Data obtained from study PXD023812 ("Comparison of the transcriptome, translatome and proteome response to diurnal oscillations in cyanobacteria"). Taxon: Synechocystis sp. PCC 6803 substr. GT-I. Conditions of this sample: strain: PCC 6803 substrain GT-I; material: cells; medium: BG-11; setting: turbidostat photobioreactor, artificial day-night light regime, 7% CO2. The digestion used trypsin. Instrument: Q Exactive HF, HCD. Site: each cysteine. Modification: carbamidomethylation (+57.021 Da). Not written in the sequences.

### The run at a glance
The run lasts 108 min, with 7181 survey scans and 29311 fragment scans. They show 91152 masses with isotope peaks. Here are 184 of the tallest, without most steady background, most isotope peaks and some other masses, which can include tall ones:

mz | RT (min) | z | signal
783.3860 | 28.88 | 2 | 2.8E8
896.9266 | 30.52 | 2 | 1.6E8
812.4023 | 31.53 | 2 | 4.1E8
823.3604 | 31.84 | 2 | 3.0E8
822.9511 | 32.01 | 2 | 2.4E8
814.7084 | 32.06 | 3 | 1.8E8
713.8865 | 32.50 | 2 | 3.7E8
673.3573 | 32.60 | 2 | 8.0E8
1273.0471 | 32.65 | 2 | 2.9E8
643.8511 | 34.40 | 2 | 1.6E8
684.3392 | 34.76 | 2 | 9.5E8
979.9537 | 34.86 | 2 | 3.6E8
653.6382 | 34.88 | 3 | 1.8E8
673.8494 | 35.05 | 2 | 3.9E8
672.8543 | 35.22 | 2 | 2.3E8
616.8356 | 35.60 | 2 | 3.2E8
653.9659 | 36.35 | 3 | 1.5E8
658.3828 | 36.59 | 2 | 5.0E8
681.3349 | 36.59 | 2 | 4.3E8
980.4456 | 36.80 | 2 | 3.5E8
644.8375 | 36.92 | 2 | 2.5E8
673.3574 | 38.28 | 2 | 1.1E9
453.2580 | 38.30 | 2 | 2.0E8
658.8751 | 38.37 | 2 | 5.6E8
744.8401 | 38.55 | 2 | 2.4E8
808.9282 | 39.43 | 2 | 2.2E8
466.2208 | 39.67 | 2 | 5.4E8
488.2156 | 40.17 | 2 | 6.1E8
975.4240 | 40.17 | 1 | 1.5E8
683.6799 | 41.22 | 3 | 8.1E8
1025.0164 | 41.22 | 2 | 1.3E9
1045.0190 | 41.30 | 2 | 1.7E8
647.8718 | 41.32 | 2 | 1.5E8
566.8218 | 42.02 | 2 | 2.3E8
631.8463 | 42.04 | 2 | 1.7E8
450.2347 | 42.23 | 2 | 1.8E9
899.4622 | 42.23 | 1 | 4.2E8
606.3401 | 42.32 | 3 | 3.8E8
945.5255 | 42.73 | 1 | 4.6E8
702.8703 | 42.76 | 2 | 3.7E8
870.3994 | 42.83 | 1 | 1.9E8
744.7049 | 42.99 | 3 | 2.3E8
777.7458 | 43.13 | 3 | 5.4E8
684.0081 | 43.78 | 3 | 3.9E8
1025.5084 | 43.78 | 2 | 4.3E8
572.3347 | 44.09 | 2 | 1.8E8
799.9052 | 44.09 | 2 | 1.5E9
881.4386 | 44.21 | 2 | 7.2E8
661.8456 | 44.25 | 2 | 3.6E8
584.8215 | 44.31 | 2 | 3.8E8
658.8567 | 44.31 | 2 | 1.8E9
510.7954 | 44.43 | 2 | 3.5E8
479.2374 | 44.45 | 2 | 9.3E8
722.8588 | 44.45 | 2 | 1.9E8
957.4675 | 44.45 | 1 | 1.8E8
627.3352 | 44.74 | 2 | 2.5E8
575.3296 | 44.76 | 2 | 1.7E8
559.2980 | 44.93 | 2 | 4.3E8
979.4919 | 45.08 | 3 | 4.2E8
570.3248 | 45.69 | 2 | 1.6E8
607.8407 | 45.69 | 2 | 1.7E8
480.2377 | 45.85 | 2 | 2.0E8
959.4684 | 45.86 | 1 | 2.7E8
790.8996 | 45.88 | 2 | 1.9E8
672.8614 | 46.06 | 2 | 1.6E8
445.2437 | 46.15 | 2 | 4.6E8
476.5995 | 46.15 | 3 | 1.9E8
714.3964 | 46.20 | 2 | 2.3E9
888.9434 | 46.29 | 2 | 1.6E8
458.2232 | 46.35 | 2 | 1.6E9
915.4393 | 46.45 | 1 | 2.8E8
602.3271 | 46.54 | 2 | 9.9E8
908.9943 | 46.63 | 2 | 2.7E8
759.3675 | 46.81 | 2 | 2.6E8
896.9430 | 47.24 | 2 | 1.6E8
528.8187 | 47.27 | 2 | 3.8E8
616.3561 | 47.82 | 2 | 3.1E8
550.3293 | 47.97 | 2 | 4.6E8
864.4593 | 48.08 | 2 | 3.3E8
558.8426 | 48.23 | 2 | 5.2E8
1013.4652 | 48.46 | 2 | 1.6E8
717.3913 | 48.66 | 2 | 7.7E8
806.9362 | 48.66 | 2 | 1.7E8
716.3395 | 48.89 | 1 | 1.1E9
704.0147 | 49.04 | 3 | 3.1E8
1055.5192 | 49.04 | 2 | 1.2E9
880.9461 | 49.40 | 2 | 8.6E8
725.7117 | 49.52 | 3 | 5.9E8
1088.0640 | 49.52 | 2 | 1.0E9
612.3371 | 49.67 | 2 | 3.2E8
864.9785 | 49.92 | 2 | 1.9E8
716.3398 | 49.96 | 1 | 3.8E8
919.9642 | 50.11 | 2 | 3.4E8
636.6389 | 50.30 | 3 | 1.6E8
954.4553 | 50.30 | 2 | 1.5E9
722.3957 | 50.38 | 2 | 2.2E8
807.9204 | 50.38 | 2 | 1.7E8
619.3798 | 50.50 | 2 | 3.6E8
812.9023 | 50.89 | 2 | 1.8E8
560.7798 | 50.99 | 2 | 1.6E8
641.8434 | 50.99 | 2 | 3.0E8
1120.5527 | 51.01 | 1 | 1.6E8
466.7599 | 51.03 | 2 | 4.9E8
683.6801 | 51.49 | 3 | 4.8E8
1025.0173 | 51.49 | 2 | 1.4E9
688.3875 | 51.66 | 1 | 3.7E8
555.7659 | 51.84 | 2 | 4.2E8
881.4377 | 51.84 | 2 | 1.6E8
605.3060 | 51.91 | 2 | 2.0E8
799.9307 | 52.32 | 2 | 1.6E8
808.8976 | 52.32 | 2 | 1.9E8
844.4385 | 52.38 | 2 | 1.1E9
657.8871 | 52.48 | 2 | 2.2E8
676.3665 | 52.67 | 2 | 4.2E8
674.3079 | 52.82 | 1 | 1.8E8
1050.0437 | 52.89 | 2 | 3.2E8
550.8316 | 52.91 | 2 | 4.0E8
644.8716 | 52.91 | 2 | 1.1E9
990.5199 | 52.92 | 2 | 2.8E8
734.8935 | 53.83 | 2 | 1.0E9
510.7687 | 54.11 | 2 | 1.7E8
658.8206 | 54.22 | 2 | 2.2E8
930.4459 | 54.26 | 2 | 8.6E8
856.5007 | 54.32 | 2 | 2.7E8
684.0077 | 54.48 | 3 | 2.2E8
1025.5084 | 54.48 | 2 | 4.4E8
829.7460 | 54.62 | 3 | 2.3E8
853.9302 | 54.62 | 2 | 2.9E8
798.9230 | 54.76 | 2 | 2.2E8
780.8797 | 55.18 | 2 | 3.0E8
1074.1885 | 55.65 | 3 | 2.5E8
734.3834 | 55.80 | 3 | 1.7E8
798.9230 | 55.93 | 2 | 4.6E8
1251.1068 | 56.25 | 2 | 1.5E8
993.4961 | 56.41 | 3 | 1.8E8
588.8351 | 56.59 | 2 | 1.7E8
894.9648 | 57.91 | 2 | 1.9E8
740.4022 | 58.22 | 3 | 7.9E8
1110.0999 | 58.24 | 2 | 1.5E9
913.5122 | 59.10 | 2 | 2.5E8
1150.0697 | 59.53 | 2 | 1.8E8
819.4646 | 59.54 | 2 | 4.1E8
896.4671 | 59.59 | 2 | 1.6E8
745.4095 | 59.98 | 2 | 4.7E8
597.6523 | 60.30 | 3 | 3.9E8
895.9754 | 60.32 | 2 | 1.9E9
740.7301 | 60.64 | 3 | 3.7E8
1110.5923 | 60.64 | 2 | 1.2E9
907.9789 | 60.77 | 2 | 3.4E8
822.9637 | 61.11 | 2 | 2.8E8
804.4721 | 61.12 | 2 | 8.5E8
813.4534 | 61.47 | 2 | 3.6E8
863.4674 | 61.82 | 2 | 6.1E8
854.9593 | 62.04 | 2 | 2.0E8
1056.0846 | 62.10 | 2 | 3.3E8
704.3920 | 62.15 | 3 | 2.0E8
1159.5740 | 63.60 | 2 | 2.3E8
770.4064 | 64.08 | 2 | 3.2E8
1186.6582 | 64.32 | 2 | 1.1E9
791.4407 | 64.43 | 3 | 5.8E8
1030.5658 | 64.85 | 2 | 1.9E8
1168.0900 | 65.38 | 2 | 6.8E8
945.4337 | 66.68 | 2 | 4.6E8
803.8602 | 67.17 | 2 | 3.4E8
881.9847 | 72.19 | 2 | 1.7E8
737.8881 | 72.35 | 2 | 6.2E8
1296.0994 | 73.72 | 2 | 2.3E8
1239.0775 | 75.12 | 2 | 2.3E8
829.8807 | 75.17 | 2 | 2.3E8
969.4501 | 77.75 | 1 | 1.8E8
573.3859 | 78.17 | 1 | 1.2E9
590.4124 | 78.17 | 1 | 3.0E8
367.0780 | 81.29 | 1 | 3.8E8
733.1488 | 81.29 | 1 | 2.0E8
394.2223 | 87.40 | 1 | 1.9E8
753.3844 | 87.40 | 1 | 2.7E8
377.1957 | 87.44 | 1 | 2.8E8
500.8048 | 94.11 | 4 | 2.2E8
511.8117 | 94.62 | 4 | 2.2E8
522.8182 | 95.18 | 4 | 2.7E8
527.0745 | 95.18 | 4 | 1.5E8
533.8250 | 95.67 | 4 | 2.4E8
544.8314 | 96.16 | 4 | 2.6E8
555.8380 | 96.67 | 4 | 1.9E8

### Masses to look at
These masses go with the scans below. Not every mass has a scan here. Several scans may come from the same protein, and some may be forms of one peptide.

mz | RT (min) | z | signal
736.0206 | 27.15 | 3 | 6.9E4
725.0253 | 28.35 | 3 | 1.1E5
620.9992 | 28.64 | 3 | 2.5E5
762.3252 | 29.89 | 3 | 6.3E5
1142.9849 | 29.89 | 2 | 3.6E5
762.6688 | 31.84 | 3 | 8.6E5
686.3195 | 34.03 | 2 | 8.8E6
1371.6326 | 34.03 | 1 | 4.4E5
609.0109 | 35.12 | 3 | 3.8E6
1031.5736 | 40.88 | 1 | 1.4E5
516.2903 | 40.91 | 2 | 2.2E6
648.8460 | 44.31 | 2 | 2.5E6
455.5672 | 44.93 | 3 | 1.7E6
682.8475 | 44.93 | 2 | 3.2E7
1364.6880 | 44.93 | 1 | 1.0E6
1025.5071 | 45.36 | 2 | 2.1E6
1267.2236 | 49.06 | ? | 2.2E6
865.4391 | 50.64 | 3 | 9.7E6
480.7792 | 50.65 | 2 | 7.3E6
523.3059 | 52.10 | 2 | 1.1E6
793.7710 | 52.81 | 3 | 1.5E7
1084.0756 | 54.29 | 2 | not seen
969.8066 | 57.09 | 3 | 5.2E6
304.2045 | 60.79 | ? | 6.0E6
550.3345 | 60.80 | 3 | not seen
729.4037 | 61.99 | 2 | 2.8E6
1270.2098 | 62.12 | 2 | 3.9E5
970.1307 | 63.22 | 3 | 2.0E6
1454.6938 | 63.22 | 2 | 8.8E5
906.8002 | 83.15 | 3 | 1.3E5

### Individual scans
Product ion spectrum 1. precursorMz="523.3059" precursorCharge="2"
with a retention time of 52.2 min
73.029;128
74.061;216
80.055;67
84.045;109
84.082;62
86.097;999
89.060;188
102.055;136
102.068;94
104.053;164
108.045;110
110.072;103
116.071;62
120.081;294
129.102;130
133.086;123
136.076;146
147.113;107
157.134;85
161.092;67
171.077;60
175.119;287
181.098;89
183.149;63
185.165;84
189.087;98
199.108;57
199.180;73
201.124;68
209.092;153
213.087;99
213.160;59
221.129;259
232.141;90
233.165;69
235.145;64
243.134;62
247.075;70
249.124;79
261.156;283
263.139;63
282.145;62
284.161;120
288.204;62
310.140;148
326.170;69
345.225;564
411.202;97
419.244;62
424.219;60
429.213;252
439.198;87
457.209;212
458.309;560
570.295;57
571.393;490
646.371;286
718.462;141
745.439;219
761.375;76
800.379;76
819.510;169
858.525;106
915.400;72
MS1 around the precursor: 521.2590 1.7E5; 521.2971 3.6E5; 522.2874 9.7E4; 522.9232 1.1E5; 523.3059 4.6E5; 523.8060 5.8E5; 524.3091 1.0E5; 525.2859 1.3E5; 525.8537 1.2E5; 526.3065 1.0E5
What each peak is:
- y(1) +R, 175.119
- y(2) +L, 288.204
- y(3) +G, 345.225
- y(4) +I, 458.309
- y(5) +L, 571.393
- y(6) +F, 718.462
- y(7) +T, 819.510
- b(2)-H2O, 209.092
- b(3)-H2O, 310.140
- b(4)-H2O, 457.209
- b(5)-H2O, 570.295
- a(1), 102.055
- a(2), 199.108
- TF-CO internal, 221.129
- TF internal, 249.124
- imm(T), 74.061
- imm(E-H2O), 84.045
- imm(L/I), 86.097
- imm(F), 120.081
Assignment: EPTFLIGLR, secure
From: CRISPR type III-associated protein domain-containing protein (sll7085, Q6ZEB3)

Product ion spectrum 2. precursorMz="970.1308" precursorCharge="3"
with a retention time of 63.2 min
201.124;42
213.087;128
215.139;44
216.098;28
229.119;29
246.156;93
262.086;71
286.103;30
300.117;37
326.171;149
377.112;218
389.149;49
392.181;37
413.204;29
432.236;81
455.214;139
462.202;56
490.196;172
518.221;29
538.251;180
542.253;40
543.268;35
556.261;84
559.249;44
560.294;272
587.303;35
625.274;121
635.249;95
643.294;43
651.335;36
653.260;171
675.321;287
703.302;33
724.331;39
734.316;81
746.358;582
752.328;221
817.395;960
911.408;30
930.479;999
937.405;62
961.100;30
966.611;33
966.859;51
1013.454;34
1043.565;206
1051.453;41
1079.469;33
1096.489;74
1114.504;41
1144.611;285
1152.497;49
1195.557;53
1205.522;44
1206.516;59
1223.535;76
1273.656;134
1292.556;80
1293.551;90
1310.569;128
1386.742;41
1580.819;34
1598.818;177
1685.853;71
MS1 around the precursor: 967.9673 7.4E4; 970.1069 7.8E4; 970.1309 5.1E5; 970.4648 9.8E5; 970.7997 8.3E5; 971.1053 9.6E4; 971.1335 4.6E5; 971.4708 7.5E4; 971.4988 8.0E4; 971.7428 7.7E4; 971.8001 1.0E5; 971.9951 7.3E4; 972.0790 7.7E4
What each peak is:
- y(2) +AR, 246.156
- y(3) +W, 432.236
- y(4) +Q, 560.294
- y(5) +D, 675.321
- y(6) +A, 746.358
- y(7) +A, 817.395
- y(8) +L, 930.479
- y(9) +I, 1043.565
- y(10) +T, 1144.611
- y(11) +E, 1273.656
- y(12) +L, 1386.742
- y(14) +PD, 1598.818
- y(15) +S, 1685.853
- b(2) +TC, 262.086
- b(3) +D, 377.112
- b(4) +L, 490.196
- b(5) +Y, 653.260
- b(6) +V, 752.328
- b(8) +GQ, 937.405
- b(9) +N, 1051.453
- b(10) +T, 1152.497
- b(11) +A, 1223.535
- b(12) +S, 1310.569
- y(4)-NH3, 543.268
- y(14)-H2O, 1580.819
- b(5)-H2O, 635.249
- b(6)-H2O, 734.316
- b(11)-H2O, 1205.522
- b(11)-NH3, 1206.516
- b(12)-H2O, 1292.556
- b(12)-NH3, 1293.551
- a(4), 462.202
- a(6), 724.331
- DL-CO internal, 201.124
- PD internal, 213.087
- TI internal, 215.139
- NT internal, 216.098
- DL internal, 229.119
- SPD internal, 300.117
- PDL internal, 326.171
- CDL internal, 389.149
- DLY internal, 392.181
- SPDL internal, 413.204
- PDLE internal, 455.214
- PDLET internal, 556.261
Assignment: TCDLYVGQNTASPDLETILAADQWAR, secure
From: 1-deoxy-D-xylulose 5-phosphate reductoisomerase (dxr, Q55663)

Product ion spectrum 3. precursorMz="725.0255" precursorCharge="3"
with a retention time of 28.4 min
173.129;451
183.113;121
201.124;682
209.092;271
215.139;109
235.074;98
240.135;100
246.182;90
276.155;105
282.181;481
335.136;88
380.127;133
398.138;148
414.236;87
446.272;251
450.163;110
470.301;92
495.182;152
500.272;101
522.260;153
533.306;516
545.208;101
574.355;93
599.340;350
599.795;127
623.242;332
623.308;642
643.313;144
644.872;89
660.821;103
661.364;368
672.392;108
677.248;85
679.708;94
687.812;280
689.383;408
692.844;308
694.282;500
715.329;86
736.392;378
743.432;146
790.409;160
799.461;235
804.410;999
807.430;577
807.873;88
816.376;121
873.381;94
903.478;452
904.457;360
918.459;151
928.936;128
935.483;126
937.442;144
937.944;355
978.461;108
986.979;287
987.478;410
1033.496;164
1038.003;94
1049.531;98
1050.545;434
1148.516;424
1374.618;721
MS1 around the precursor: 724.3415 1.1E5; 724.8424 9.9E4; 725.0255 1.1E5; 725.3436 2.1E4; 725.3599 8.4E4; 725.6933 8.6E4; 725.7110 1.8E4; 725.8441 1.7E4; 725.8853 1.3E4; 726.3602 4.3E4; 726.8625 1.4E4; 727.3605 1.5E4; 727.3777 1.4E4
What each peak is:
- y(4), 446.272
- y(5) +S, 533.306
- y(6) +Q, 661.364
- y(7) +E, 790.409
- y(8) +N, 904.457
- y(9) +E, 1033.496
- y(10) +N[+0.9840], 1148.516
- y(12) +PE, 1374.618
- y(12)^2+, 687.812
- y(14)^2+ +KE, 816.376
- y(16)^2+ +LE, 937.442
- y(17)^2+ +V, 986.979
- b(2) +VT, 201.124
- b(7), 799.461
- y(14)-NH3^2+, 807.873
- y(16)-NH3^2+, 928.936
- y(17)-NH3^2+, 978.461
- b(2)-H2O, 183.113
- b(3)-H2O, 282.181
- a(2), 173.129
- VLEK internal, 470.301
- LEKE internal, 500.272
- y(17)^2+ iso1, 987.478
Assignment: VTVLEKEPEN[+0.9840]ENEQSGTLR, secure
From: CRISPR type III-associated protein domain-containing protein (sll7085, Q6ZEB3)

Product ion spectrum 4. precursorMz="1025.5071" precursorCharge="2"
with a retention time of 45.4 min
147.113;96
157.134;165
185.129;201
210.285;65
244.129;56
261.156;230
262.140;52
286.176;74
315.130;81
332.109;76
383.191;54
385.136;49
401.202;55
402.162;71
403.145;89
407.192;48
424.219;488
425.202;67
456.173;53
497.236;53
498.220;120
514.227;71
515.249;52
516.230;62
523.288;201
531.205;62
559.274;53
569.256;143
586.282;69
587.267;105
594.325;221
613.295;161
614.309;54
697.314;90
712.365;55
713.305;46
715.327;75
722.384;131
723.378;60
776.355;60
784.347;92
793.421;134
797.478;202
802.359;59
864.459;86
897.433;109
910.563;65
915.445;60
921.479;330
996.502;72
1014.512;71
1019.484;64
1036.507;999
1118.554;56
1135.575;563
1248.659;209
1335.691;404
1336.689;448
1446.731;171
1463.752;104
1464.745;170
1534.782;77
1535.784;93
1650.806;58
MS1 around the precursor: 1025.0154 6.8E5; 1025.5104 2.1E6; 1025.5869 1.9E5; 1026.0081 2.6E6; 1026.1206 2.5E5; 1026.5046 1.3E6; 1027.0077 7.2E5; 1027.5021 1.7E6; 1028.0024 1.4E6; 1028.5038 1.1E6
What each peak is: none made
Assignment: unidentified

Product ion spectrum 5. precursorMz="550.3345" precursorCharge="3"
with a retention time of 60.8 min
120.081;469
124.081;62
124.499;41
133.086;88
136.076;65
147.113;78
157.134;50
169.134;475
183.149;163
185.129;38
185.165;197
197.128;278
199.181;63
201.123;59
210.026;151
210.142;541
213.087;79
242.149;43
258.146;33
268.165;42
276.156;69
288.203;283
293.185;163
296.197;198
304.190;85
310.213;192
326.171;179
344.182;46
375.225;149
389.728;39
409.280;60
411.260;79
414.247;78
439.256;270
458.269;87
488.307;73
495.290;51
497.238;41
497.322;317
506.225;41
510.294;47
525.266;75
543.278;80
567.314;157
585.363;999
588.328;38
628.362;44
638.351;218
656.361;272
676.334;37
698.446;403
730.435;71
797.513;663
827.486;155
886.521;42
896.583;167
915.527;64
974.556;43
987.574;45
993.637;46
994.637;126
What each peak is:
- y(1) +K, 147.113
- y(2) +E, 276.156
- y(3) +V, 375.225
- y(4) +L, 488.307
- y(5) +P, 585.363
- y(5)^2+, 293.185
- y(6) +L, 698.446
- y(7) +V, 797.513
- y(8) +V, 896.583
- y(9) +P, 993.637
- y(9)^2+, 497.322
- b(3) +ETL, 344.182
- b(7), 656.361
- y(2)-H2O, 258.146
- b(2)-H2O, 213.087
- b(3)-H2O, 326.171
- b(4)-H2O, 439.256
- b(5)-H2O, 510.294
- b(6)-H2O, 567.314
- b(7)-H2O, 638.351
- IA-CO internal, 157.134
- PV-CO internal, 169.134
- IA internal, 185.129
- PV internal, 197.128
- IAG internal, 242.149
- APV internal, 268.165
- PVV internal, 296.197
- VLP internal, 310.213
- PVVL internal, 409.280
Assignment: ETLIAGAPVVLPLVEK, secure
From: 1-deoxy-D-xylulose 5-phosphate reductoisomerase (dxr, Q55663)

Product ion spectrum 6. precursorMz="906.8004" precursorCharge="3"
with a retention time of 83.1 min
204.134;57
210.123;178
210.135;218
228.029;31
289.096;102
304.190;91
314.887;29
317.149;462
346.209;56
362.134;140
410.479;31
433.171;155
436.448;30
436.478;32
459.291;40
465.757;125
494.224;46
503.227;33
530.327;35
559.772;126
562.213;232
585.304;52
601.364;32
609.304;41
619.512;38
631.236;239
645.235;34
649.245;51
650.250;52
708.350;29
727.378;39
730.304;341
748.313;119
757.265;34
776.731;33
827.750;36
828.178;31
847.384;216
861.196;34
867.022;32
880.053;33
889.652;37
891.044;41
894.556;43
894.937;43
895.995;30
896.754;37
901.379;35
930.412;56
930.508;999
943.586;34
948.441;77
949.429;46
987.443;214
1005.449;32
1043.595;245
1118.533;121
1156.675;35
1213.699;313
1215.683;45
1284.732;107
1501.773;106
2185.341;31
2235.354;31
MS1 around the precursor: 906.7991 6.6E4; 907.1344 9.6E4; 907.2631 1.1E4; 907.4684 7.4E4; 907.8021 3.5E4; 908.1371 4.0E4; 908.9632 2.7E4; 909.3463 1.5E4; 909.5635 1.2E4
What each peak is:
- y(2) +GK, 204.134
- y(4) +AA, 346.209
- y(5) +I, 459.291
- y(6) +A, 530.327
- y(7) +A, 601.364
- y(10) +PTM, 930.508
- y(10)^2+, 465.757
- y(11) +L, 1043.595
- y(12) +L, 1156.675
- y(13) +G, 1213.699
- y(14) +A, 1284.732
- y(16) +GC, 1501.773
- b(3) +[+26.0157]-YGD, 362.134
- b(4) +A, 433.171
- b(5) +E, 562.213
- b(6) +S, 649.245
- b(7) +V, 748.313
- b(8) +V, 847.384
- b(10) +TG, 1005.449
- b(11) +I, 1118.533
- b(6)-H2O, 631.236
- b(7)-H2O, 730.304
- b(9)-H2O, 930.412
- b(10)-H2O, 987.443
- GCA internal, 289.096
- PTMAAI internal, 585.304
Assignment: [+26.0157]-YGDAESVVTGIVGCAGLLPTMAAIAAGK, probable
From: 1-deoxy-D-xylulose 5-phosphate reductoisomerase (dxr, Q55663)

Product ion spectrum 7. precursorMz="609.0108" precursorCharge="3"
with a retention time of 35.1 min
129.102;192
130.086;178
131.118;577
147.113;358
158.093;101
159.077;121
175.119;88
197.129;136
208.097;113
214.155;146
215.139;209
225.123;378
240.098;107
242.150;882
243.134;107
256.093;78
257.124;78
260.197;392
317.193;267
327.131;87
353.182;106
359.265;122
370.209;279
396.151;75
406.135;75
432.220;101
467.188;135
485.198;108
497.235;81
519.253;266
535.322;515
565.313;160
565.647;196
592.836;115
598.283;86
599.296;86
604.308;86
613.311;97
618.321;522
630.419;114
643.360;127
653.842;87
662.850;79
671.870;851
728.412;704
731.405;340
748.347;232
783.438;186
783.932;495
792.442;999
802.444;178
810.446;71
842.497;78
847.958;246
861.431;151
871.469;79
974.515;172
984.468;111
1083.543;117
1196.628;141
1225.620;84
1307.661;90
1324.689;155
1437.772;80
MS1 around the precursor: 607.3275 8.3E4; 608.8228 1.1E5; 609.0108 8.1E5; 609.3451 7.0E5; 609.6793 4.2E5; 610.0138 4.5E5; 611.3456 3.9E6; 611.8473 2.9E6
What each peak is:
- y(1) +K, 147.113
- y(2) +I, 260.197
- y(3) +V, 359.265
- y(6) +GTI, 630.419
- y(8) +PD, 842.497
- y(10)^2+ +AR, 535.322
- y(11)^2+ +D, 592.836
- y(12)^2+ +T, 643.360
- y(13)^2+ +G, 671.870
- y(14)^2+ +L, 728.412
- y(15)^2+ +Q, 792.442
- b(2) +LQ, 242.150
- b(3) +Q, 370.209
- y(1)-H2O, 129.102
- y(1)-NH3, 130.086
- y(15)-H2O^2+, 783.438
- y(15)-NH3^2+, 783.932
- y(16)-NH3^2+, 847.958
- b(2)-NH3, 225.123
- b(3)-NH3, 353.182
- a(2), 214.155
- GT internal, 159.077
- TI-H2O internal, 197.129
- TI internal, 215.139
- QQ internal, 257.124
Assignment: LQQLGTDARPDGTIVIK, secure
From: Slr6042 protein (slr6042, Q6YRW2)

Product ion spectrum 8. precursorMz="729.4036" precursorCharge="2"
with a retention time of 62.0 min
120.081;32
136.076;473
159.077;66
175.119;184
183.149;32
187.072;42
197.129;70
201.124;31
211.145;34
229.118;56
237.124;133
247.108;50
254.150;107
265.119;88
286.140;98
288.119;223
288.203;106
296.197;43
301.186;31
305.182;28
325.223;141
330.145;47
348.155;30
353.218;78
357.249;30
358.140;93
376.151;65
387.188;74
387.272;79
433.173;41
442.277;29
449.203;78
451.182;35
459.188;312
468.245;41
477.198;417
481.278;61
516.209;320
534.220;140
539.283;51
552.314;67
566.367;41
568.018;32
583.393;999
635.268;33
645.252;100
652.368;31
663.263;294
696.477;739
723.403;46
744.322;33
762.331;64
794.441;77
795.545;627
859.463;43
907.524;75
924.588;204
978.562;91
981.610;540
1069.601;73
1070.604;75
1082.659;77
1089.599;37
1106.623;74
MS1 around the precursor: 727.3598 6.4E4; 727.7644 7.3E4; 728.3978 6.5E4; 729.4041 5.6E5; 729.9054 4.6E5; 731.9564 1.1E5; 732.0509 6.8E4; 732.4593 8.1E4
What each peak is:
- y(1) +R, 175.119
- y(2) +I, 288.203
- y(3) +V, 387.272
- y(5) +PV, 583.393
- y(6) +L, 696.477
- y(7) +V, 795.545
- y(8) +E, 924.588
- y(9) +G, 981.610
- y(10) +T, 1082.659
- b(3) +[-17.0265]-QTY, 376.151
- b(4) +T, 477.198
- b(5) +G, 534.220
- b(6) +E, 663.263
- b(7) +V, 762.331
- y(5)-NH3, 566.367
- b(3)-H2O, 358.140
- b(4)-H2O, 459.188
- b(5)-H2O, 516.209
- b(6)-H2O, 645.252
- b(7)-H2O, 744.322
- a(3), 348.155
- a(4), 449.203
- a(6), 635.268
- TG internal, 159.077
- LP-CO internal, 183.149
- GE internal, 187.072
- PV internal, 197.129
- EV-CO internal, 201.124
- LP internal, 211.145
- EV internal, 229.118
- TY-CO internal, 237.124
- TY-H2O internal, 247.108
- TY internal, 265.119
- GEV internal, 286.140
- TGE internal, 288.119
- PVV internal, 296.197
- TGEV internal, 387.188
- YTGE internal, 451.182
- imm(Y), 136.076
Assignment: [-17.0265]-QTYTGEVLPVVIR, secure
From: Succinate--CoA ligase (sucC, P72927)

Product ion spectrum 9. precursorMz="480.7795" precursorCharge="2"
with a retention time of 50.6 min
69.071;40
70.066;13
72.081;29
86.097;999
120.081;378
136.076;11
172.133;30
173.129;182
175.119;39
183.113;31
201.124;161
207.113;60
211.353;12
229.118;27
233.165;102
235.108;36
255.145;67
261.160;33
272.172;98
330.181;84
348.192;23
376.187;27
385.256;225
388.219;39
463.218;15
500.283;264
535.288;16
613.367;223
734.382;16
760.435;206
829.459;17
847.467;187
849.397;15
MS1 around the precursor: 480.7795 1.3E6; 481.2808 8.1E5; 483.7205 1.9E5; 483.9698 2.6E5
What each peak is:
- y(1) +R, 175.119
- y(2) +P, 272.172
- y(3) +I, 385.256
- y(4) +D, 500.283
- y(5) +L, 613.367
- y(6) +F, 760.435
- y(7) +S, 847.467
- b(2) +IS, 201.124
- b(3) +F, 348.192
- y(2)-NH3, 255.145
- y(7)-H2O, 829.459
- b(2)-H2O, 183.113
- b(3)-H2O, 330.181
- a(2), 173.129
- SF-CO internal, 207.113
- LD internal, 229.118
- FL-CO internal, 233.165
- SF internal, 235.108
- FL internal, 261.160
- FLD internal, 376.187
- SFLD internal, 463.218
- imm(P), 70.066
- imm(L/I), 86.097
- imm(F), 120.081
Assignment: ISFLDIPR, secure
From: 1-deoxy-D-xylulose 5-phosphate reductoisomerase (dxr, Q55663)

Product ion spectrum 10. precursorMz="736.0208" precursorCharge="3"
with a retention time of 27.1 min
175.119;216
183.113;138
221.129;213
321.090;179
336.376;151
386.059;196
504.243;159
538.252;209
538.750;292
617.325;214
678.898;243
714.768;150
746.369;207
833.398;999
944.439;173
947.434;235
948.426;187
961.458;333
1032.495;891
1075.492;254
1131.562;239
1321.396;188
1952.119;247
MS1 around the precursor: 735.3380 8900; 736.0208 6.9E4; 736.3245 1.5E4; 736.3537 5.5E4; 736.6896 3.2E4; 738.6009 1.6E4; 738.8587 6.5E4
What each peak is:
- y(1) +R, 175.119
- y(4) +EEA, 504.243
- y(5) +I, 617.325
- y(6) +E, 746.369
- y(7) +S, 833.398
- y(8) +Q, 961.458
- y(9) +A, 1032.495
- y(10) +V, 1131.562
- b(7), 947.434
- b(8) +Q, 1075.492
- b(8)^2+, 538.252
- y(8)-NH3, 944.439
Assignment: ENYRQQQQVAQSEIEEAR, secure
From: Slr6042 protein (slr6042, Q6YRW2)

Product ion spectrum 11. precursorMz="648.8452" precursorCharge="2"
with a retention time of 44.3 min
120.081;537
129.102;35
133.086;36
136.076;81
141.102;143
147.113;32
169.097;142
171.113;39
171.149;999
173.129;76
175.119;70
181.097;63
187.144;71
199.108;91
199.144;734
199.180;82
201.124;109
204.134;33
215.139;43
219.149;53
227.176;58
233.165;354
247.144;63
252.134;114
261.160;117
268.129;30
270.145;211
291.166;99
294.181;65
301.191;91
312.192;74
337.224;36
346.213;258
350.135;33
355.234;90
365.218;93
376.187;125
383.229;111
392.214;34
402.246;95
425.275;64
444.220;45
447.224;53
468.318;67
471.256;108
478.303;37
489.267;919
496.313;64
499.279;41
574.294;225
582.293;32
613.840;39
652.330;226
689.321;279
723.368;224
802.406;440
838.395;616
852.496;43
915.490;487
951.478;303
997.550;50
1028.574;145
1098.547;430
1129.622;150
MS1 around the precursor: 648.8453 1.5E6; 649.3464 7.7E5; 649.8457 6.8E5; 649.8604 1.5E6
What each peak is:
- y(1) +K, 147.113
- y(2) +G, 204.134
- y(3) +S, 291.166
- y(4) +T, 392.214
- y(5) +P, 489.267
- y(6) +Y, 652.330
- y(7) +A, 723.368
- y(8) +D, 838.395
- y(9) +L, 951.478
- y(10) +F, 1098.547
- b(2) +VV, 199.144
- b(3) +F, 346.213
- y(1)-H2O, 129.102
- y(5)-H2O, 471.256
- a(2), 171.149
- PT-CO internal, 171.113
- PT-H2O internal, 181.097
- PT internal, 199.108
- VF-CO internal, 219.149
- FL-CO internal, 233.165
- VF internal, 247.144
- FL internal, 261.160
- DAY internal, 350.135
- FLD internal, 376.187
- FLDA internal, 447.224
- imm(F), 120.081
- imm(Y), 136.076
Assignment: VVFLDAYPTSGK, secure
From: CRISPR type III-associated protein domain-containing protein (sll7085, Q6ZEB3)

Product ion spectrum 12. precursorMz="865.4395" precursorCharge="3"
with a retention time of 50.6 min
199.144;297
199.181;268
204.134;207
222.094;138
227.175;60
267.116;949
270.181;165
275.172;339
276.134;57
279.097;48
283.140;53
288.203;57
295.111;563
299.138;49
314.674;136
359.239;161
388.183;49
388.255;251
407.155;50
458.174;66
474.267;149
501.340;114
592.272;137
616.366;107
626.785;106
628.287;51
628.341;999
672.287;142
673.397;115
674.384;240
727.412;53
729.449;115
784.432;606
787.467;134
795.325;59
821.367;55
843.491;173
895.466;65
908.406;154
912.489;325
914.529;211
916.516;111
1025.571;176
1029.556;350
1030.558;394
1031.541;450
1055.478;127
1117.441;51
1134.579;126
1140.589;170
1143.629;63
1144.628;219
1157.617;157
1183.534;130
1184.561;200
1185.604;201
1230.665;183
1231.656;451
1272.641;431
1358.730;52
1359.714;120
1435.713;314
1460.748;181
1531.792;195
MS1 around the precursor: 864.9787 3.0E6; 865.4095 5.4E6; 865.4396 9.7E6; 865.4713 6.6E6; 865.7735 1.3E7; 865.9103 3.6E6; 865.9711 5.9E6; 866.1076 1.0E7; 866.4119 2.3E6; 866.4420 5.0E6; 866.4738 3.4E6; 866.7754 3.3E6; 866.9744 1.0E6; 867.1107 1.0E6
What each peak is:
- y(2) +LR, 288.203
- y(6), 628.341
- y(6)^2+, 314.674
- y(7) +V, 727.412
- y(8) +G, 784.432
- y(9) +Q, 912.489
- y(10) +L, 1025.571
- y(11) +C, 1185.604
- y(22)^2+, 1184.561
- b(2) +LL, 227.175
- b(11), 1134.579
- y(9)-NH3, 895.466
- a(2), 199.181
Assignment: LLPADSEHSAIFQCLQGVPEGGLR, probable
From: 1-deoxy-D-xylulose 5-phosphate reductoisomerase (dxr, Q55663)
Another precursor seems to contribute: MYYDQDANLDLLAGK, 2+, precursor 865.41. Ions: y(2) 204.134, y(3) 275.172, b(2) 295.111, y(4) 388.255, b(3) 458.174, y(5) 501.340, y(6) 616.366, y(7) 729.449, y(8) 843.491, y(9) 914.529, y(10) 1029.556, y(11) 1157.617, y(12) 1272.641, y(13) 1435.713

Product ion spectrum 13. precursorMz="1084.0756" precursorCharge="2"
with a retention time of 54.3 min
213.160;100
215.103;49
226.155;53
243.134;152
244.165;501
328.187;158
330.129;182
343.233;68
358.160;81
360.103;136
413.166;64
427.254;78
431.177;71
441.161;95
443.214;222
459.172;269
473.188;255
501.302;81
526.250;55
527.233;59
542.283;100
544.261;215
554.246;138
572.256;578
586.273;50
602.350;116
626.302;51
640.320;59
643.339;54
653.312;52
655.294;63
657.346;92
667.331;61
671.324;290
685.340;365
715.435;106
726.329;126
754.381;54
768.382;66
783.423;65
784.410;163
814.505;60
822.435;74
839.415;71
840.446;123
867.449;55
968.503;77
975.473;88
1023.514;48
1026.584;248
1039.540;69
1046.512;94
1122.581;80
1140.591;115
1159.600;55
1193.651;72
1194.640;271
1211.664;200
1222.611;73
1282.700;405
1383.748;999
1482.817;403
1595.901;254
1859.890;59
What each peak is:
- y(2) +PK, 244.165
- y(3) +V, 343.233
- y(5) +SA, 501.302
- y(6) +T, 602.350
- y(7) +L, 715.435
- y(8) +V, 814.505
- y(10) +PD, 1026.584
- y(12) +QG, 1211.664
- y(13) +A, 1282.700
- y(14) +T, 1383.748
- y(15) +V, 1482.817
- y(16) +L, 1595.901
- b(2) +IE, 243.134
- b(3) +D, 358.160
- b(4) +D, 473.188
- b(5) +V, 572.256
- b(6) +L, 685.340
- b(7) +V, 784.410
- y(2)-H2O, 226.155
- y(12)-H2O, 1193.651
- y(12)-NH3, 1194.640
- b(5)-H2O, 554.246
- b(6)-H2O, 667.331
- b(8)-H2O, 867.449
- a(5), 544.261
- a(6), 657.346
- VL internal, 213.160
- DV internal, 215.103
- DVL internal, 328.187
- DDV internal, 330.129
- EDD internal, 360.103
- DVLV internal, 427.254
- DDVL internal, 443.214
- EDDV internal, 459.172
Assignment: IEDDVLVTAQGPDVLTSAVPK, secure
From: Xaa-Pro aminopeptidase (pepP, P74468)

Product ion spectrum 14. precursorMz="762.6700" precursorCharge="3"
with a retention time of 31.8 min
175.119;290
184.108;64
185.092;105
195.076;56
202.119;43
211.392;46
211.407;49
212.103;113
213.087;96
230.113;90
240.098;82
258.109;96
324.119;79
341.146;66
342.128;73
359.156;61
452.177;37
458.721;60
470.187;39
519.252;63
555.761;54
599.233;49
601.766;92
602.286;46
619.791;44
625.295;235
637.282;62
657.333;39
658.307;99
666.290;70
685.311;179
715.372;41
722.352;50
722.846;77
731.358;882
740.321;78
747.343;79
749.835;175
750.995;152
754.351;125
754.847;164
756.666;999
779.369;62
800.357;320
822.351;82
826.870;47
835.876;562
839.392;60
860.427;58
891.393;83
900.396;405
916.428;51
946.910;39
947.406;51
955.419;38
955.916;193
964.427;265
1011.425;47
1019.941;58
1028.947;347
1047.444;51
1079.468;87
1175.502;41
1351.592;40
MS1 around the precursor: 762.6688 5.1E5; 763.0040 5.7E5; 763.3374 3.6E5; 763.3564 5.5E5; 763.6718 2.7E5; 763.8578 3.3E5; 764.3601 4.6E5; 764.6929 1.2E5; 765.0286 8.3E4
What each peak is:
- y(1) +R, 175.119
- y(5), 625.295
- y(6) +D, 740.321
- y(7) +V, 839.392
- y(9)^2+ +RD, 555.761
- y(10)^2+ +Q, 619.791
- y(11)^2+ +M, 685.311
- y(12)^2+ +E, 749.835
- y(13)^2+ +T, 800.357
- y(14)^2+ +A, 835.876
- y(15)^2+ +E, 900.396
- y(16)^2+ +Q, 964.427
- y(17)^2+ +E, 1028.947
- y(18)^2+ +T, 1079.468
- b(2) +QT, 230.113
- b(3) +E, 359.156
- y(14)-H2O^2+, 826.870
- y(15)-H2O^2+, 891.393
- y(16)-H2O^2+, 955.419
- y(16)-NH3^2+, 955.916
- y(17)-H2O^2+, 1019.941
- b(2)-H2O, 212.103
- b(2)-NH3, 213.087
- b(3)-H2O, 341.146
- b(3)-NH3, 342.128
- b(4)-NH3, 470.187
- b(5)-NH3, 599.233
- b(18)-H2O^2+, 1047.444
- a(2), 202.119
- p-H2O^3+, 756.666
- EQ-H2O internal, 240.098
- EQ internal, 258.109
Assignment: QTEQEATEMQRDVDTYADR, secure
From: Slr0848 protein (slr0848, Q55436)

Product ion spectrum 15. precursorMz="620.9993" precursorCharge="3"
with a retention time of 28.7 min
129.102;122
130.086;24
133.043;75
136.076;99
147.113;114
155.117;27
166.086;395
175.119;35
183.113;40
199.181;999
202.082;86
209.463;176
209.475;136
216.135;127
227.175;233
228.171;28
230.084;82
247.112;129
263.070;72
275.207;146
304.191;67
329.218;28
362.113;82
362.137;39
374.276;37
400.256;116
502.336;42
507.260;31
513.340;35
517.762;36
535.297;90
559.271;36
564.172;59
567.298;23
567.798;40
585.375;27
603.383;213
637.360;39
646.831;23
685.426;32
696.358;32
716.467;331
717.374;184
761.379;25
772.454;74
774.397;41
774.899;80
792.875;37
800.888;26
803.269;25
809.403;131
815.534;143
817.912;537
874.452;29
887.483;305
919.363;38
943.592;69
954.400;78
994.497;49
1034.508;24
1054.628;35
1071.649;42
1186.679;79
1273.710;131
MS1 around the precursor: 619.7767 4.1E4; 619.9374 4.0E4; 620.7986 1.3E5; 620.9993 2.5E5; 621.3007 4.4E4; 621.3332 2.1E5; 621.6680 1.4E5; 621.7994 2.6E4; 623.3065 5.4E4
What each peak is:
- y(1) +K, 147.113
- y(2) +K, 275.207
- y(3) +V, 374.276
- y(4) +Q, 502.336
- y(5) +T, 603.383
- y(6) +L, 716.467
- y(7) +V, 815.534
- y(8) +Q, 943.592
- y(9) +Q, 1071.649
- y(10) +D, 1186.679
- y(11) +S, 1273.710
- y(11)^2+, 637.360
- y(12)^2+ +C, 717.374
- y(13)^2+ +N, 774.397
- y(14)^2+ +S, 817.912
- y(15)^2+ +I, 874.452
- b(2) +LI, 227.175
- y(1)-H2O, 129.102
- y(1)-NH3, 130.086
- y(5)-H2O, 585.375
- y(9)-NH3, 1054.628
- y(14)-NH3^2+, 809.403
- a(2), 199.181
- SN internal, 202.082
- VK internal, 228.171
- SNC internal, 362.113
- imm(C(cam)), 133.043
Assignment: LISNCSDQQVLTQVKK, secure
From: CRISPR type III-associated protein domain-containing protein (sll7085, Q6ZEB3)

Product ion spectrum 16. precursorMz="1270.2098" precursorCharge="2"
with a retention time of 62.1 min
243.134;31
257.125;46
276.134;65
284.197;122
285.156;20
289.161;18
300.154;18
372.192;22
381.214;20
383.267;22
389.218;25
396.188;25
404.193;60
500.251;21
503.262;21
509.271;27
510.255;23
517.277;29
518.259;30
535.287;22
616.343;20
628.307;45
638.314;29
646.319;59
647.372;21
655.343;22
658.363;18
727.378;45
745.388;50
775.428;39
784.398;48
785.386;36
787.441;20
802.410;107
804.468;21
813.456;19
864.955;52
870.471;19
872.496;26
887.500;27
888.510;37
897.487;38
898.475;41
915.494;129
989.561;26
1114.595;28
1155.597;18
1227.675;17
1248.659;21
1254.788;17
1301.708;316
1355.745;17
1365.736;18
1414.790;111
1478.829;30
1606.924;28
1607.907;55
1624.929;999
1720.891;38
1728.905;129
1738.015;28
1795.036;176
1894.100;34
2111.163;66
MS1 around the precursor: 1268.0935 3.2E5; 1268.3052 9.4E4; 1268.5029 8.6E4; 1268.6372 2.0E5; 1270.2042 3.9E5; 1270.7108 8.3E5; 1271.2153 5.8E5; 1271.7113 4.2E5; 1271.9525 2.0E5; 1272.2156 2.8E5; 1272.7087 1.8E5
What each peak is:
- y(6), 647.372
- y(7) +Q, 775.428
- y(8) +I, 888.510
- y(9) +T, 989.561
- y(12) +PSQ, 1301.708
- y(13) +L, 1414.790
- y(15) +PI, 1624.929
- y(16) +I, 1738.015
- y(17) +G, 1795.036
- y(18) +V, 1894.100
- b(2) +EL, 243.134
- b(4) +FQ, 518.259
- b(5) +Q, 646.319
- b(6) +V, 745.388
- b(7) +G, 802.410
- b(8) +I, 915.494
- y(15)-H2O, 1606.924
- y(15)-NH3, 1607.907
- b(3)-H2O, 372.192
- b(4)-H2O, 500.251
- b(5)-H2O, 628.307
- b(6)-H2O, 727.378
- b(7)-H2O, 784.398
- b(7)-NH3, 785.386
- b(8)-H2O, 897.487
- b(8)-NH3, 898.475
- a(8), 887.500
- QQ internal, 257.125
- FQ internal, 276.134
- QVG internal, 285.156
- LFQ internal, 389.218
- FQQ internal, 404.193
- FQQV internal, 503.262
- LFQQ internal, 517.277
- PSQTIQ internal, 655.343
Assignment: ELFQQVGIPILPSQTIQNTTALK, secure
From: Succinate--CoA ligase (sucC, P72927)

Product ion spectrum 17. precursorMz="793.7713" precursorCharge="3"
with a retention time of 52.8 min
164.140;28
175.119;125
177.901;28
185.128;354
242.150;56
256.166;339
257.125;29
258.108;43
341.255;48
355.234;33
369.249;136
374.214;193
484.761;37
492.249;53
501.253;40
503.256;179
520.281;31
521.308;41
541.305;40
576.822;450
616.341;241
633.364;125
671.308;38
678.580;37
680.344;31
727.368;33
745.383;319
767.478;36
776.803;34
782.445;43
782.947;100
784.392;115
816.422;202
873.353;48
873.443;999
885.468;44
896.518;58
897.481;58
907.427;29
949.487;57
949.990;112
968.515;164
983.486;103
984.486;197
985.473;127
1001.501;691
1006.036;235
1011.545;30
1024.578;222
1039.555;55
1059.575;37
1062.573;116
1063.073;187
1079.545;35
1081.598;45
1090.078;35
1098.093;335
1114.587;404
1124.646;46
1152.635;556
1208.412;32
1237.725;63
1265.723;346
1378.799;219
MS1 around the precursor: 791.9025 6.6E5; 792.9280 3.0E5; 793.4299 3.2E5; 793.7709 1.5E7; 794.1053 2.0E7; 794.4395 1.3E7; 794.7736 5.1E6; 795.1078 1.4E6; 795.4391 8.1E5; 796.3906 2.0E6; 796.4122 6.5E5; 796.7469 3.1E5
What each peak is:
- y(1) +R, 175.119
- y(3) +AQ, 374.214
- y(4) +E, 503.256
- y(5) +L, 616.341
- y(6) +E, 745.383
- y(7) +A, 816.422
- y(8) +G, 873.443
- y(9) +Q, 1001.501
- y(9)^2+, 501.253
- y(10) +L, 1114.587
- y(16)^2+, 949.487
- y(17)^2+ +L, 1006.036
- y(18)^2+ +I, 1062.573
- y(19)^2+ +A, 1098.093
- b(2) +AI, 185.128
- b(3) +A, 256.166
- b(4) +I, 369.249
- b(7) +LER, 767.478
- b(8) +E, 896.518
- b(9) +Q, 1024.578
- b(10) +Q, 1152.635
- b(10)^2+, 576.822
- b(11) +I, 1265.723
- b(11)^2+, 633.364
- b(12) +L, 1378.799
- b(14)^2+ +QG, 782.445
- y(6)-H2O, 727.368
- y(9)-H2O, 983.486
- y(9)-H2O^2+, 492.249
- a(4), 341.255
- a(10), 1124.646
- a(11), 1237.725
- QI internal, 242.150
- QQ internal, 257.125
- EQ internal, 258.108
- QIL internal, 355.234
- y(16)^2+ iso1, 949.990
- y(18)^2+ iso1, 1063.073
Assignment: AIAILEREQQILQGAELEAQR, secure
From: Slr0848 protein (slr0848, Q55436)

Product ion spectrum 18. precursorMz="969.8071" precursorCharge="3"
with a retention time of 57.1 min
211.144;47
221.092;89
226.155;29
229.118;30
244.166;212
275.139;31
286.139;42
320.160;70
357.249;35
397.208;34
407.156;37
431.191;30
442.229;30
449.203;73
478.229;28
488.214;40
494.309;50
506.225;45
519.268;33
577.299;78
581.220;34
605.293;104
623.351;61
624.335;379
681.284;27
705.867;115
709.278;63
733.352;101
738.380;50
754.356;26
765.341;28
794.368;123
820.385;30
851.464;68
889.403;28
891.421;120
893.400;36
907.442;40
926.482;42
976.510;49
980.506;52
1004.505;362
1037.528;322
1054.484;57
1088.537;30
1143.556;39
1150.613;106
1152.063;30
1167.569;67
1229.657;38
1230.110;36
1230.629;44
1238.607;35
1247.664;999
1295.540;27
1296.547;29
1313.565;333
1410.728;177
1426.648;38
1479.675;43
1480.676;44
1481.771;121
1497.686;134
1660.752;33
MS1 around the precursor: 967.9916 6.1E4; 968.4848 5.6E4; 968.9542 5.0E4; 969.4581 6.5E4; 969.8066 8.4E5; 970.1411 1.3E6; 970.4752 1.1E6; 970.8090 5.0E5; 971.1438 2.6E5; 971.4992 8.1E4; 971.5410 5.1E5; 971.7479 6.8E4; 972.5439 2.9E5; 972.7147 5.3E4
What each peak is:
- y(2) +PK, 244.166
- y(3) +L, 357.249
- y(4) +H, 494.309
- y(5) +E, 623.351
- y(6) +D, 738.380
- y(7) +L, 851.464
- y(8) +E, 980.506
- y(9) +G, 1037.528
- y(9)^2+, 519.268
- y(10) +I, 1150.613
- y(11) +P, 1247.664
- y(11)^2+, 624.335
- y(12) +Y, 1410.728
- y(12)^2+, 705.867
- y(13) +A, 1481.771
- y(21)^2+, 1152.063
- y(23)^2+ +GV, 1230.110
- b(2) +YG, 221.092
- b(3) +V, 320.160
- b(4) +E, 449.203
- b(5) +G, 506.225
- b(6) +V, 605.293
- b(7) +Q, 733.352
- b(8) +S, 820.385
- b(10) +SF, 1054.484
- b(13) +GSD, 1313.565
- b(14) +I, 1426.648
- b(15) +A, 1497.686
- b(16) +Y, 1660.752
- y(2)-H2O, 226.155
- y(11)-H2O, 1229.657
- y(11)-NH3, 1230.629
- y(21)-NH3^2+, 1143.556
- b(4)-H2O, 431.191
- b(5)-H2O, 488.214
- b(9)-H2O, 889.403
- b(13)-NH3, 1296.547
- b(15)-H2O, 1479.675
- a(5), 478.229
- a(6), 577.299
- PI internal, 211.144
- VE internal, 229.118
- GVE internal, 286.139
- PIGE internal, 397.208
- FGSD internal, 407.156
- b(15)-H2O iso1, 1480.676
Assignment: YGVEGVQSSFGSDIAYPIGELDEHLPK, secure
From: Xaa-Pro aminopeptidase (pepP, P74468)

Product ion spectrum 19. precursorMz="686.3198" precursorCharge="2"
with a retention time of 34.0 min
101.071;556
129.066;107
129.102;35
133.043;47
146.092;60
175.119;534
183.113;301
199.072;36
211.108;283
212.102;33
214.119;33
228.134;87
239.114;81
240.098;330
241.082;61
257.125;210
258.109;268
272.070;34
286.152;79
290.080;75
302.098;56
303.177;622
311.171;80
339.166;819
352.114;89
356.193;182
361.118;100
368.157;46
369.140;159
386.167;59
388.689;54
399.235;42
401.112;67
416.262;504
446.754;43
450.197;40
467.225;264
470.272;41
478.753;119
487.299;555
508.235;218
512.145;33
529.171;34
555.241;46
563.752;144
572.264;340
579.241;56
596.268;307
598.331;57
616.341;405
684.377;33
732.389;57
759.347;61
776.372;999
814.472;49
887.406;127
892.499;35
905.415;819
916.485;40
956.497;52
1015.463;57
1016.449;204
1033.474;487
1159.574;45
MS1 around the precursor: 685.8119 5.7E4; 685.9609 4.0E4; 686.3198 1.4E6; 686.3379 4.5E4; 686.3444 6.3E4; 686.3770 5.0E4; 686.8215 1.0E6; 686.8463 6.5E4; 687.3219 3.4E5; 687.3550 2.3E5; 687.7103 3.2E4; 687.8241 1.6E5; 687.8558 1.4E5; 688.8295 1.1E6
What each peak is:
- y(1) +R, 175.119
- y(2) +Q, 303.177
- y(3) +L, 416.262
- y(4) +A, 487.299
- y(5) +E, 616.341
- y(6) +C, 776.372
- y(6)^2+, 388.689
- y(7) +E, 905.415
- y(8) +Q, 1033.474
- b(2) +[-17.0265]-QV, 211.108
- b(3) +Q, 339.166
- b(4) +Q, 467.225
- b(5) +E, 596.268
- y(2)-NH3, 286.152
- y(3)-NH3, 399.235
- y(4)-NH3, 470.272
- y(5)-H2O, 598.331
- y(6)-NH3, 759.347
- y(7)-H2O, 887.406
- y(8)-H2O, 1015.463
- y(8)-NH3, 1016.449
- y(8)-H2O^2+, 508.235
- y(9)-H2O^2+, 572.264
- b(4)-NH3, 450.197
- b(5)-NH3, 579.241
- a(2), 183.113
- a(3), 311.171
- VQ internal, 228.134
- QE-H2O internal, 240.098
- QQ internal, 257.125
- QE internal, 258.109
- EC-H2O internal, 272.070
- EC internal, 290.080
- VQQ internal, 356.193
- CEA internal, 361.118
- QQE-H2O internal, 368.157
- QQE internal, 386.167
- imm(Q), 101.071
- imm(C(cam)), 133.043
Assignment: [-17.0265]-QVQQECEALQR, secure
From: Slr0848 protein (slr0848, Q55436)

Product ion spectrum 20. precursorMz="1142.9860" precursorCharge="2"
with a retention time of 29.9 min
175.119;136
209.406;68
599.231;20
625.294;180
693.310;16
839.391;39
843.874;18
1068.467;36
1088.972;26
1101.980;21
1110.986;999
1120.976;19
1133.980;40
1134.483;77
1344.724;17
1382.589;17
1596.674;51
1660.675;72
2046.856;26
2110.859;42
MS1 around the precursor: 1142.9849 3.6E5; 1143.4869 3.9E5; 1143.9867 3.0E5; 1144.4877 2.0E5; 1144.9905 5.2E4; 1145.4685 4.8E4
Compared with scan 14, the neutral mass is about 1.03 Da lighter. Recurring here: scan 14's y(1), y(5) and y(7).
What each peak is:
- y(1) +R, 175.119
- y(5), 625.294
- y(7) +VD, 839.391
- y(11)^2+, 693.310
- y(14)^2+ +ATE, 843.874
- b(5), 599.231
- b(14), 1660.675
- b(18), 2110.859
- b(12)-CH4SO, 1382.589
- b(14)-CH4SO, 1596.674
- b(18)-CH4SO, 2046.856
- p-CH4SO^2+, 1110.986
- p-H2O^2+, 1133.980
- p-H2O^2+ iso1, 1134.483
Assignment: [-17.0265]-QTEQEATEM[+15.9949]QRDVDTYADR, probable
From: Slr0848 protein (slr0848, Q55436)

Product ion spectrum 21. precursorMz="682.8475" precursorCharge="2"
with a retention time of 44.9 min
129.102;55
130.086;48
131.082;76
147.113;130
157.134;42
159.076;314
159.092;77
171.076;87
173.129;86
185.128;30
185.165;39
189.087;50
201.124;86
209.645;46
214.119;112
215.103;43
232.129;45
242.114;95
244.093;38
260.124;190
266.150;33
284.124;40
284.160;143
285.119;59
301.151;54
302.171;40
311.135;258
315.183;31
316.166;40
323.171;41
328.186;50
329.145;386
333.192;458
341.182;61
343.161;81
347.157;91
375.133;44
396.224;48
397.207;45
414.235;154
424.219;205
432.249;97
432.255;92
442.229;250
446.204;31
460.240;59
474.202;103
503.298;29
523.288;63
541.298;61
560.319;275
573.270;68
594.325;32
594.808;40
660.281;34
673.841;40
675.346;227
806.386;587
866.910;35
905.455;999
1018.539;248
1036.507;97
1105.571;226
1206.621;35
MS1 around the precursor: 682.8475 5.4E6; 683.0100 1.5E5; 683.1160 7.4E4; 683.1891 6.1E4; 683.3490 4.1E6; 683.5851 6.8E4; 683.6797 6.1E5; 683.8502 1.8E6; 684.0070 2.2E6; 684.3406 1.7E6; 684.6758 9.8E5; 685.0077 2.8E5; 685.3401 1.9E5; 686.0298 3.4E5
What each peak is:
- y(1) +K, 147.113
- y(2) +W, 333.192
- y(4) +AV, 503.298
- y(5) +G, 560.319
- y(6) +D, 675.346
- y(7) +M, 806.386
- y(8) +V, 905.455
- y(9) +I, 1018.539
- y(10) +S, 1105.571
- y(11) +T, 1206.621
- b(2) +TG, 159.076
- b(3) +T, 260.124
- b(4) +S, 347.157
- b(5) +I, 460.240
- y(1)-H2O, 129.102
- y(1)-NH3, 130.086
- y(2)-H2O, 315.183
- y(2)-NH3, 316.166
- y(11)-H2O^2+, 594.808
- b(3)-H2O, 242.114
- b(4)-H2O, 329.145
- b(5)-H2O, 442.229
- b(6)-H2O, 541.298
- a(2), 131.082
- a(3), 232.129
- a(5), 432.249
- p-H2O^2+, 673.841
- TS-H2O internal, 171.076
- SI-CO internal, 173.129
- TS internal, 189.087
- SI internal, 201.124
- DGA internal, 244.093
- TSI-H2O internal, 284.160
- TSI internal, 302.171
- DGAV internal, 343.161
- MDGA internal, 375.133
- imm(W), 159.092
Assignment: TGTSIVMDGAVWK, secure
From: Elongation factor P (efp, Q55119)

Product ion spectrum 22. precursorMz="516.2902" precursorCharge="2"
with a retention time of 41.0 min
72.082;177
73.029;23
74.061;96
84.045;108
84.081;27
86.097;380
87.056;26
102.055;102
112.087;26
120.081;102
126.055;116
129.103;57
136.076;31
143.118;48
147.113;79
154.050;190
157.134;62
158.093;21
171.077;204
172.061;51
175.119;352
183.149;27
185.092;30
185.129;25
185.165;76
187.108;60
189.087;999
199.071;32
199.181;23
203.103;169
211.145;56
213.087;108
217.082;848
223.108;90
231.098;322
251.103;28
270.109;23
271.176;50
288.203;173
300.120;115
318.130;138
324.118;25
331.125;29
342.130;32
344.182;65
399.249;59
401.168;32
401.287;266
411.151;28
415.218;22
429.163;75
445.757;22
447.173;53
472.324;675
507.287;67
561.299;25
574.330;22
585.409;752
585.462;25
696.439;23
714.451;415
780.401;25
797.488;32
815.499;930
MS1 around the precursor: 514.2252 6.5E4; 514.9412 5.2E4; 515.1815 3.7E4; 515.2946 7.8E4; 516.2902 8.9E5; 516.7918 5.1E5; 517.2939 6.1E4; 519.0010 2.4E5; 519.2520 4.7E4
What each peak is:
- y(1) +R, 175.119
- y(2) +L, 288.203
- y(3) +L, 401.287
- y(4) +A, 472.324
- y(5) +L, 585.409
- y(6) +E, 714.451
- y(7) +T, 815.499
- b(2) +SE, 217.082
- b(3) +T, 318.130
- b(4) +E, 447.173
- y(1)-NH3, 158.093
- y(2)-NH3, 271.176
- y(6)-H2O, 696.439
- y(7)-H2O, 797.488
- y(7)-H2O^2+, 399.249
- b(2)-H2O, 199.071
- b(3)-H2O, 300.120
- b(4)-H2O, 429.163
- a(2), 189.087
- p-H2O^2+, 507.287
- LA-CO internal, 157.134
- LA internal, 185.129
- ET-CO internal, 203.103
- ET-H2O internal, 213.087
- ET internal, 231.098
- TEL internal, 344.182
- TELA internal, 415.218
- imm(T), 74.061
- imm(E-H2O), 84.045
- imm(L/I), 86.097
- imm(E), 102.055
- imm(R-NH3), 112.087
Assignment: SETELALLR, secure
From: Xaa-Pro aminopeptidase (pepP, P74468)

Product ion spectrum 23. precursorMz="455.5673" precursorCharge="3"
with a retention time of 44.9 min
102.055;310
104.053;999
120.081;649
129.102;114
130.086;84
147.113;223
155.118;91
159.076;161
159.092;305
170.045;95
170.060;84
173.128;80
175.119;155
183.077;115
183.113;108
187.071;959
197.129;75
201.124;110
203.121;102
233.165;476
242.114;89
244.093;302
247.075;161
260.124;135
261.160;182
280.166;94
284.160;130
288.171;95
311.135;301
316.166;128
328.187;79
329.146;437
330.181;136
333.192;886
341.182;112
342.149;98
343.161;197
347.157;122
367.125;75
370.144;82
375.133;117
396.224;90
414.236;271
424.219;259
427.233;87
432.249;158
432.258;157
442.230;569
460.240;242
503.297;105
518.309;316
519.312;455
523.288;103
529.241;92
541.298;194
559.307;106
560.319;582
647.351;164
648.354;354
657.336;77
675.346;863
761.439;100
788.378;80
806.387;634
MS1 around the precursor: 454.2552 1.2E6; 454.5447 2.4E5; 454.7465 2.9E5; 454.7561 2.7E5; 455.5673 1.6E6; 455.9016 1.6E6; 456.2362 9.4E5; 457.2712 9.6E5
The same neutral mass as scan 21, at another charge and at about the same time. The peaks in common include that scan's b(4), b(5), y(1), y(2), y(4), y(5), y(6) and y(7).
What each peak is:
- y(1) +K, 147.113
- y(2) +W, 333.192
- y(3) +V, 432.258
- y(4) +A, 503.297
- y(5) +G, 560.319
- y(6) +D, 675.346
- y(7) +M, 806.387
- b(2) +TG, 159.076
- b(3) +T, 260.124
- b(4) +S, 347.157
- b(5) +I, 460.240
- b(6) +V, 559.307
- y(1)-H2O, 129.102
- y(1)-NH3, 130.086
- y(2)-NH3, 316.166
- y(6)-H2O, 657.336
- y(7)-H2O, 788.378
- b(3)-H2O, 242.114
- b(4)-H2O, 329.146
- b(5)-H2O, 442.230
- b(6)-H2O, 541.298
- SI-CO internal, 173.128
- SI-H2O internal, 183.113
- SI internal, 201.124
- DGA internal, 244.093
- MD internal, 247.075
- DGAV internal, 343.161
- MDGA internal, 375.133
- imm(M), 104.053
- imm(W), 159.092
Assignment: TGTSIVMDGAVWK, secure
From: Elongation factor P (efp, Q55119)

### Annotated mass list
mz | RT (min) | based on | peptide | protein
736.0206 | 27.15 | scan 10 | ENYRQQQQVAQSEIEEAR | Slr6042 protein (Q6YRW2)
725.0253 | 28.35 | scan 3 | VTVLEKEPEN[+0.9840]ENEQSGTLR | CRISPR type III-associated protein domain-containing protein (Q6ZEB3)
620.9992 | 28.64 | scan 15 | LISNCSDQQVLTQVKK | CRISPR type III-associated protein domain-containing protein (Q6ZEB3)
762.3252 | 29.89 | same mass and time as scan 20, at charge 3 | [-17.0265]-QTEQEATEM[+15.9949]QRDVDTYADR | Slr0848 protein (Q55436)
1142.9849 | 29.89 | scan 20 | [-17.0265]-QTEQEATEM[+15.9949]QRDVDTYADR | Slr0848 protein (Q55436)
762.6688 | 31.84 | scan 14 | QTEQEATEMQRDVDTYADR | Slr0848 protein (Q55436)
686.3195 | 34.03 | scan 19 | [-17.0265]-QVQQECEALQR | Slr0848 protein (Q55436)
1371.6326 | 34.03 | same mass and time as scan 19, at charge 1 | [-17.0265]-QVQQECEALQR | Slr0848 protein (Q55436)
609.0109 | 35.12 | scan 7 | LQQLGTDARPDGTIVIK | Slr6042 protein (Q6YRW2)
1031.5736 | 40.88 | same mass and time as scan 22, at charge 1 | SETELALLR | pepP
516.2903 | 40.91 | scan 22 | SETELALLR | pepP
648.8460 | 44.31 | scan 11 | VVFLDAYPTSGK | CRISPR type III-associated protein domain-containing protein (Q6ZEB3)
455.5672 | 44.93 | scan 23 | TGTSIVMDGAVWK | efp
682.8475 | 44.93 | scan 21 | TGTSIVMDGAVWK | efp
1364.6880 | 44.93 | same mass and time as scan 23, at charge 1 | TGTSIVMDGAVWK | efp
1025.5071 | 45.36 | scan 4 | no label | -
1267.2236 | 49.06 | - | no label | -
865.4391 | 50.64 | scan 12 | LLPADSEHSAIFQCLQGVPEGGLR | dxr
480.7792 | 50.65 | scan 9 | ISFLDIPR | dxr
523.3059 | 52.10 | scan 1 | EPTFLIGLR | CRISPR type III-associated protein domain-containing protein (Q6ZEB3)
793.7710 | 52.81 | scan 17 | AIAILEREQQILQGAELEAQR | Slr0848 protein (Q55436)
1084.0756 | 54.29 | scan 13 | IEDDVLVTAQGPDVLTSAVPK | pepP
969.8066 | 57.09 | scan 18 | YGVEGVQSSFGSDIAYPIGELDEHLPK | pepP
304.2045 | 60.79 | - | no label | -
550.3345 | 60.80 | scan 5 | ETLIAGAPVVLPLVEK | dxr
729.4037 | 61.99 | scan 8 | [-17.0265]-QTYTGEVLPVVIR | sucC
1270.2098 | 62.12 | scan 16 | ELFQQVGIPILPSQTIQNTTALK | sucC
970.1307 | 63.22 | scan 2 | TCDLYVGQNTASPDLETILAADQWAR | dxr
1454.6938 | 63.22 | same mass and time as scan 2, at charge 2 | TCDLYVGQNTASPDLETILAADQWAR | dxr
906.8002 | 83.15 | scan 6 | [+26.0157]-YGDAESVVTGIVGCAGLLPTMAAIAAGK | dxr

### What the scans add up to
- Scans 1, 3, 11 and 15: 4 peptides of CRISPR type III-associated protein domain-containing protein (sll7085, Q6ZEB3). These scans cover residues 136-147, 179-203 and 323-341 of its 576 residues.
- Scans 2, 5, 6, 9 and 12: 5 peptides of 1-deoxy-D-xylulose 5-phosphate reductoisomerase (dxr, Q55663). These scans cover residues 93-120, 128-143, 148-171, 343-350 and 355-380 of its 394 residues.
- Scans 7 and 10: 2 peptides of Slr6042 protein (slr6042, Q6YRW2). These scans cover residues 153-170 and 252-268 of its 545 residues.
- Scans 8 and 16: 2 peptides of Succinate--CoA ligase (sucC, P72927). These scans cover residues 10-32 and 345-357 of its 401 residues.
- Scans 13, 18 and 22: 3 peptides of Xaa-Pro aminopeptidase (pepP, P74468). These scans cover residues 93-119, 177-185 and 414-434 of its 441 residues.
- Scans 14, 17, 19 and 20: 3 peptides of Slr0848 protein (slr0848, Q55436). These scans cover residues 75-95, 138-148 and 193-211 of its 277 residues.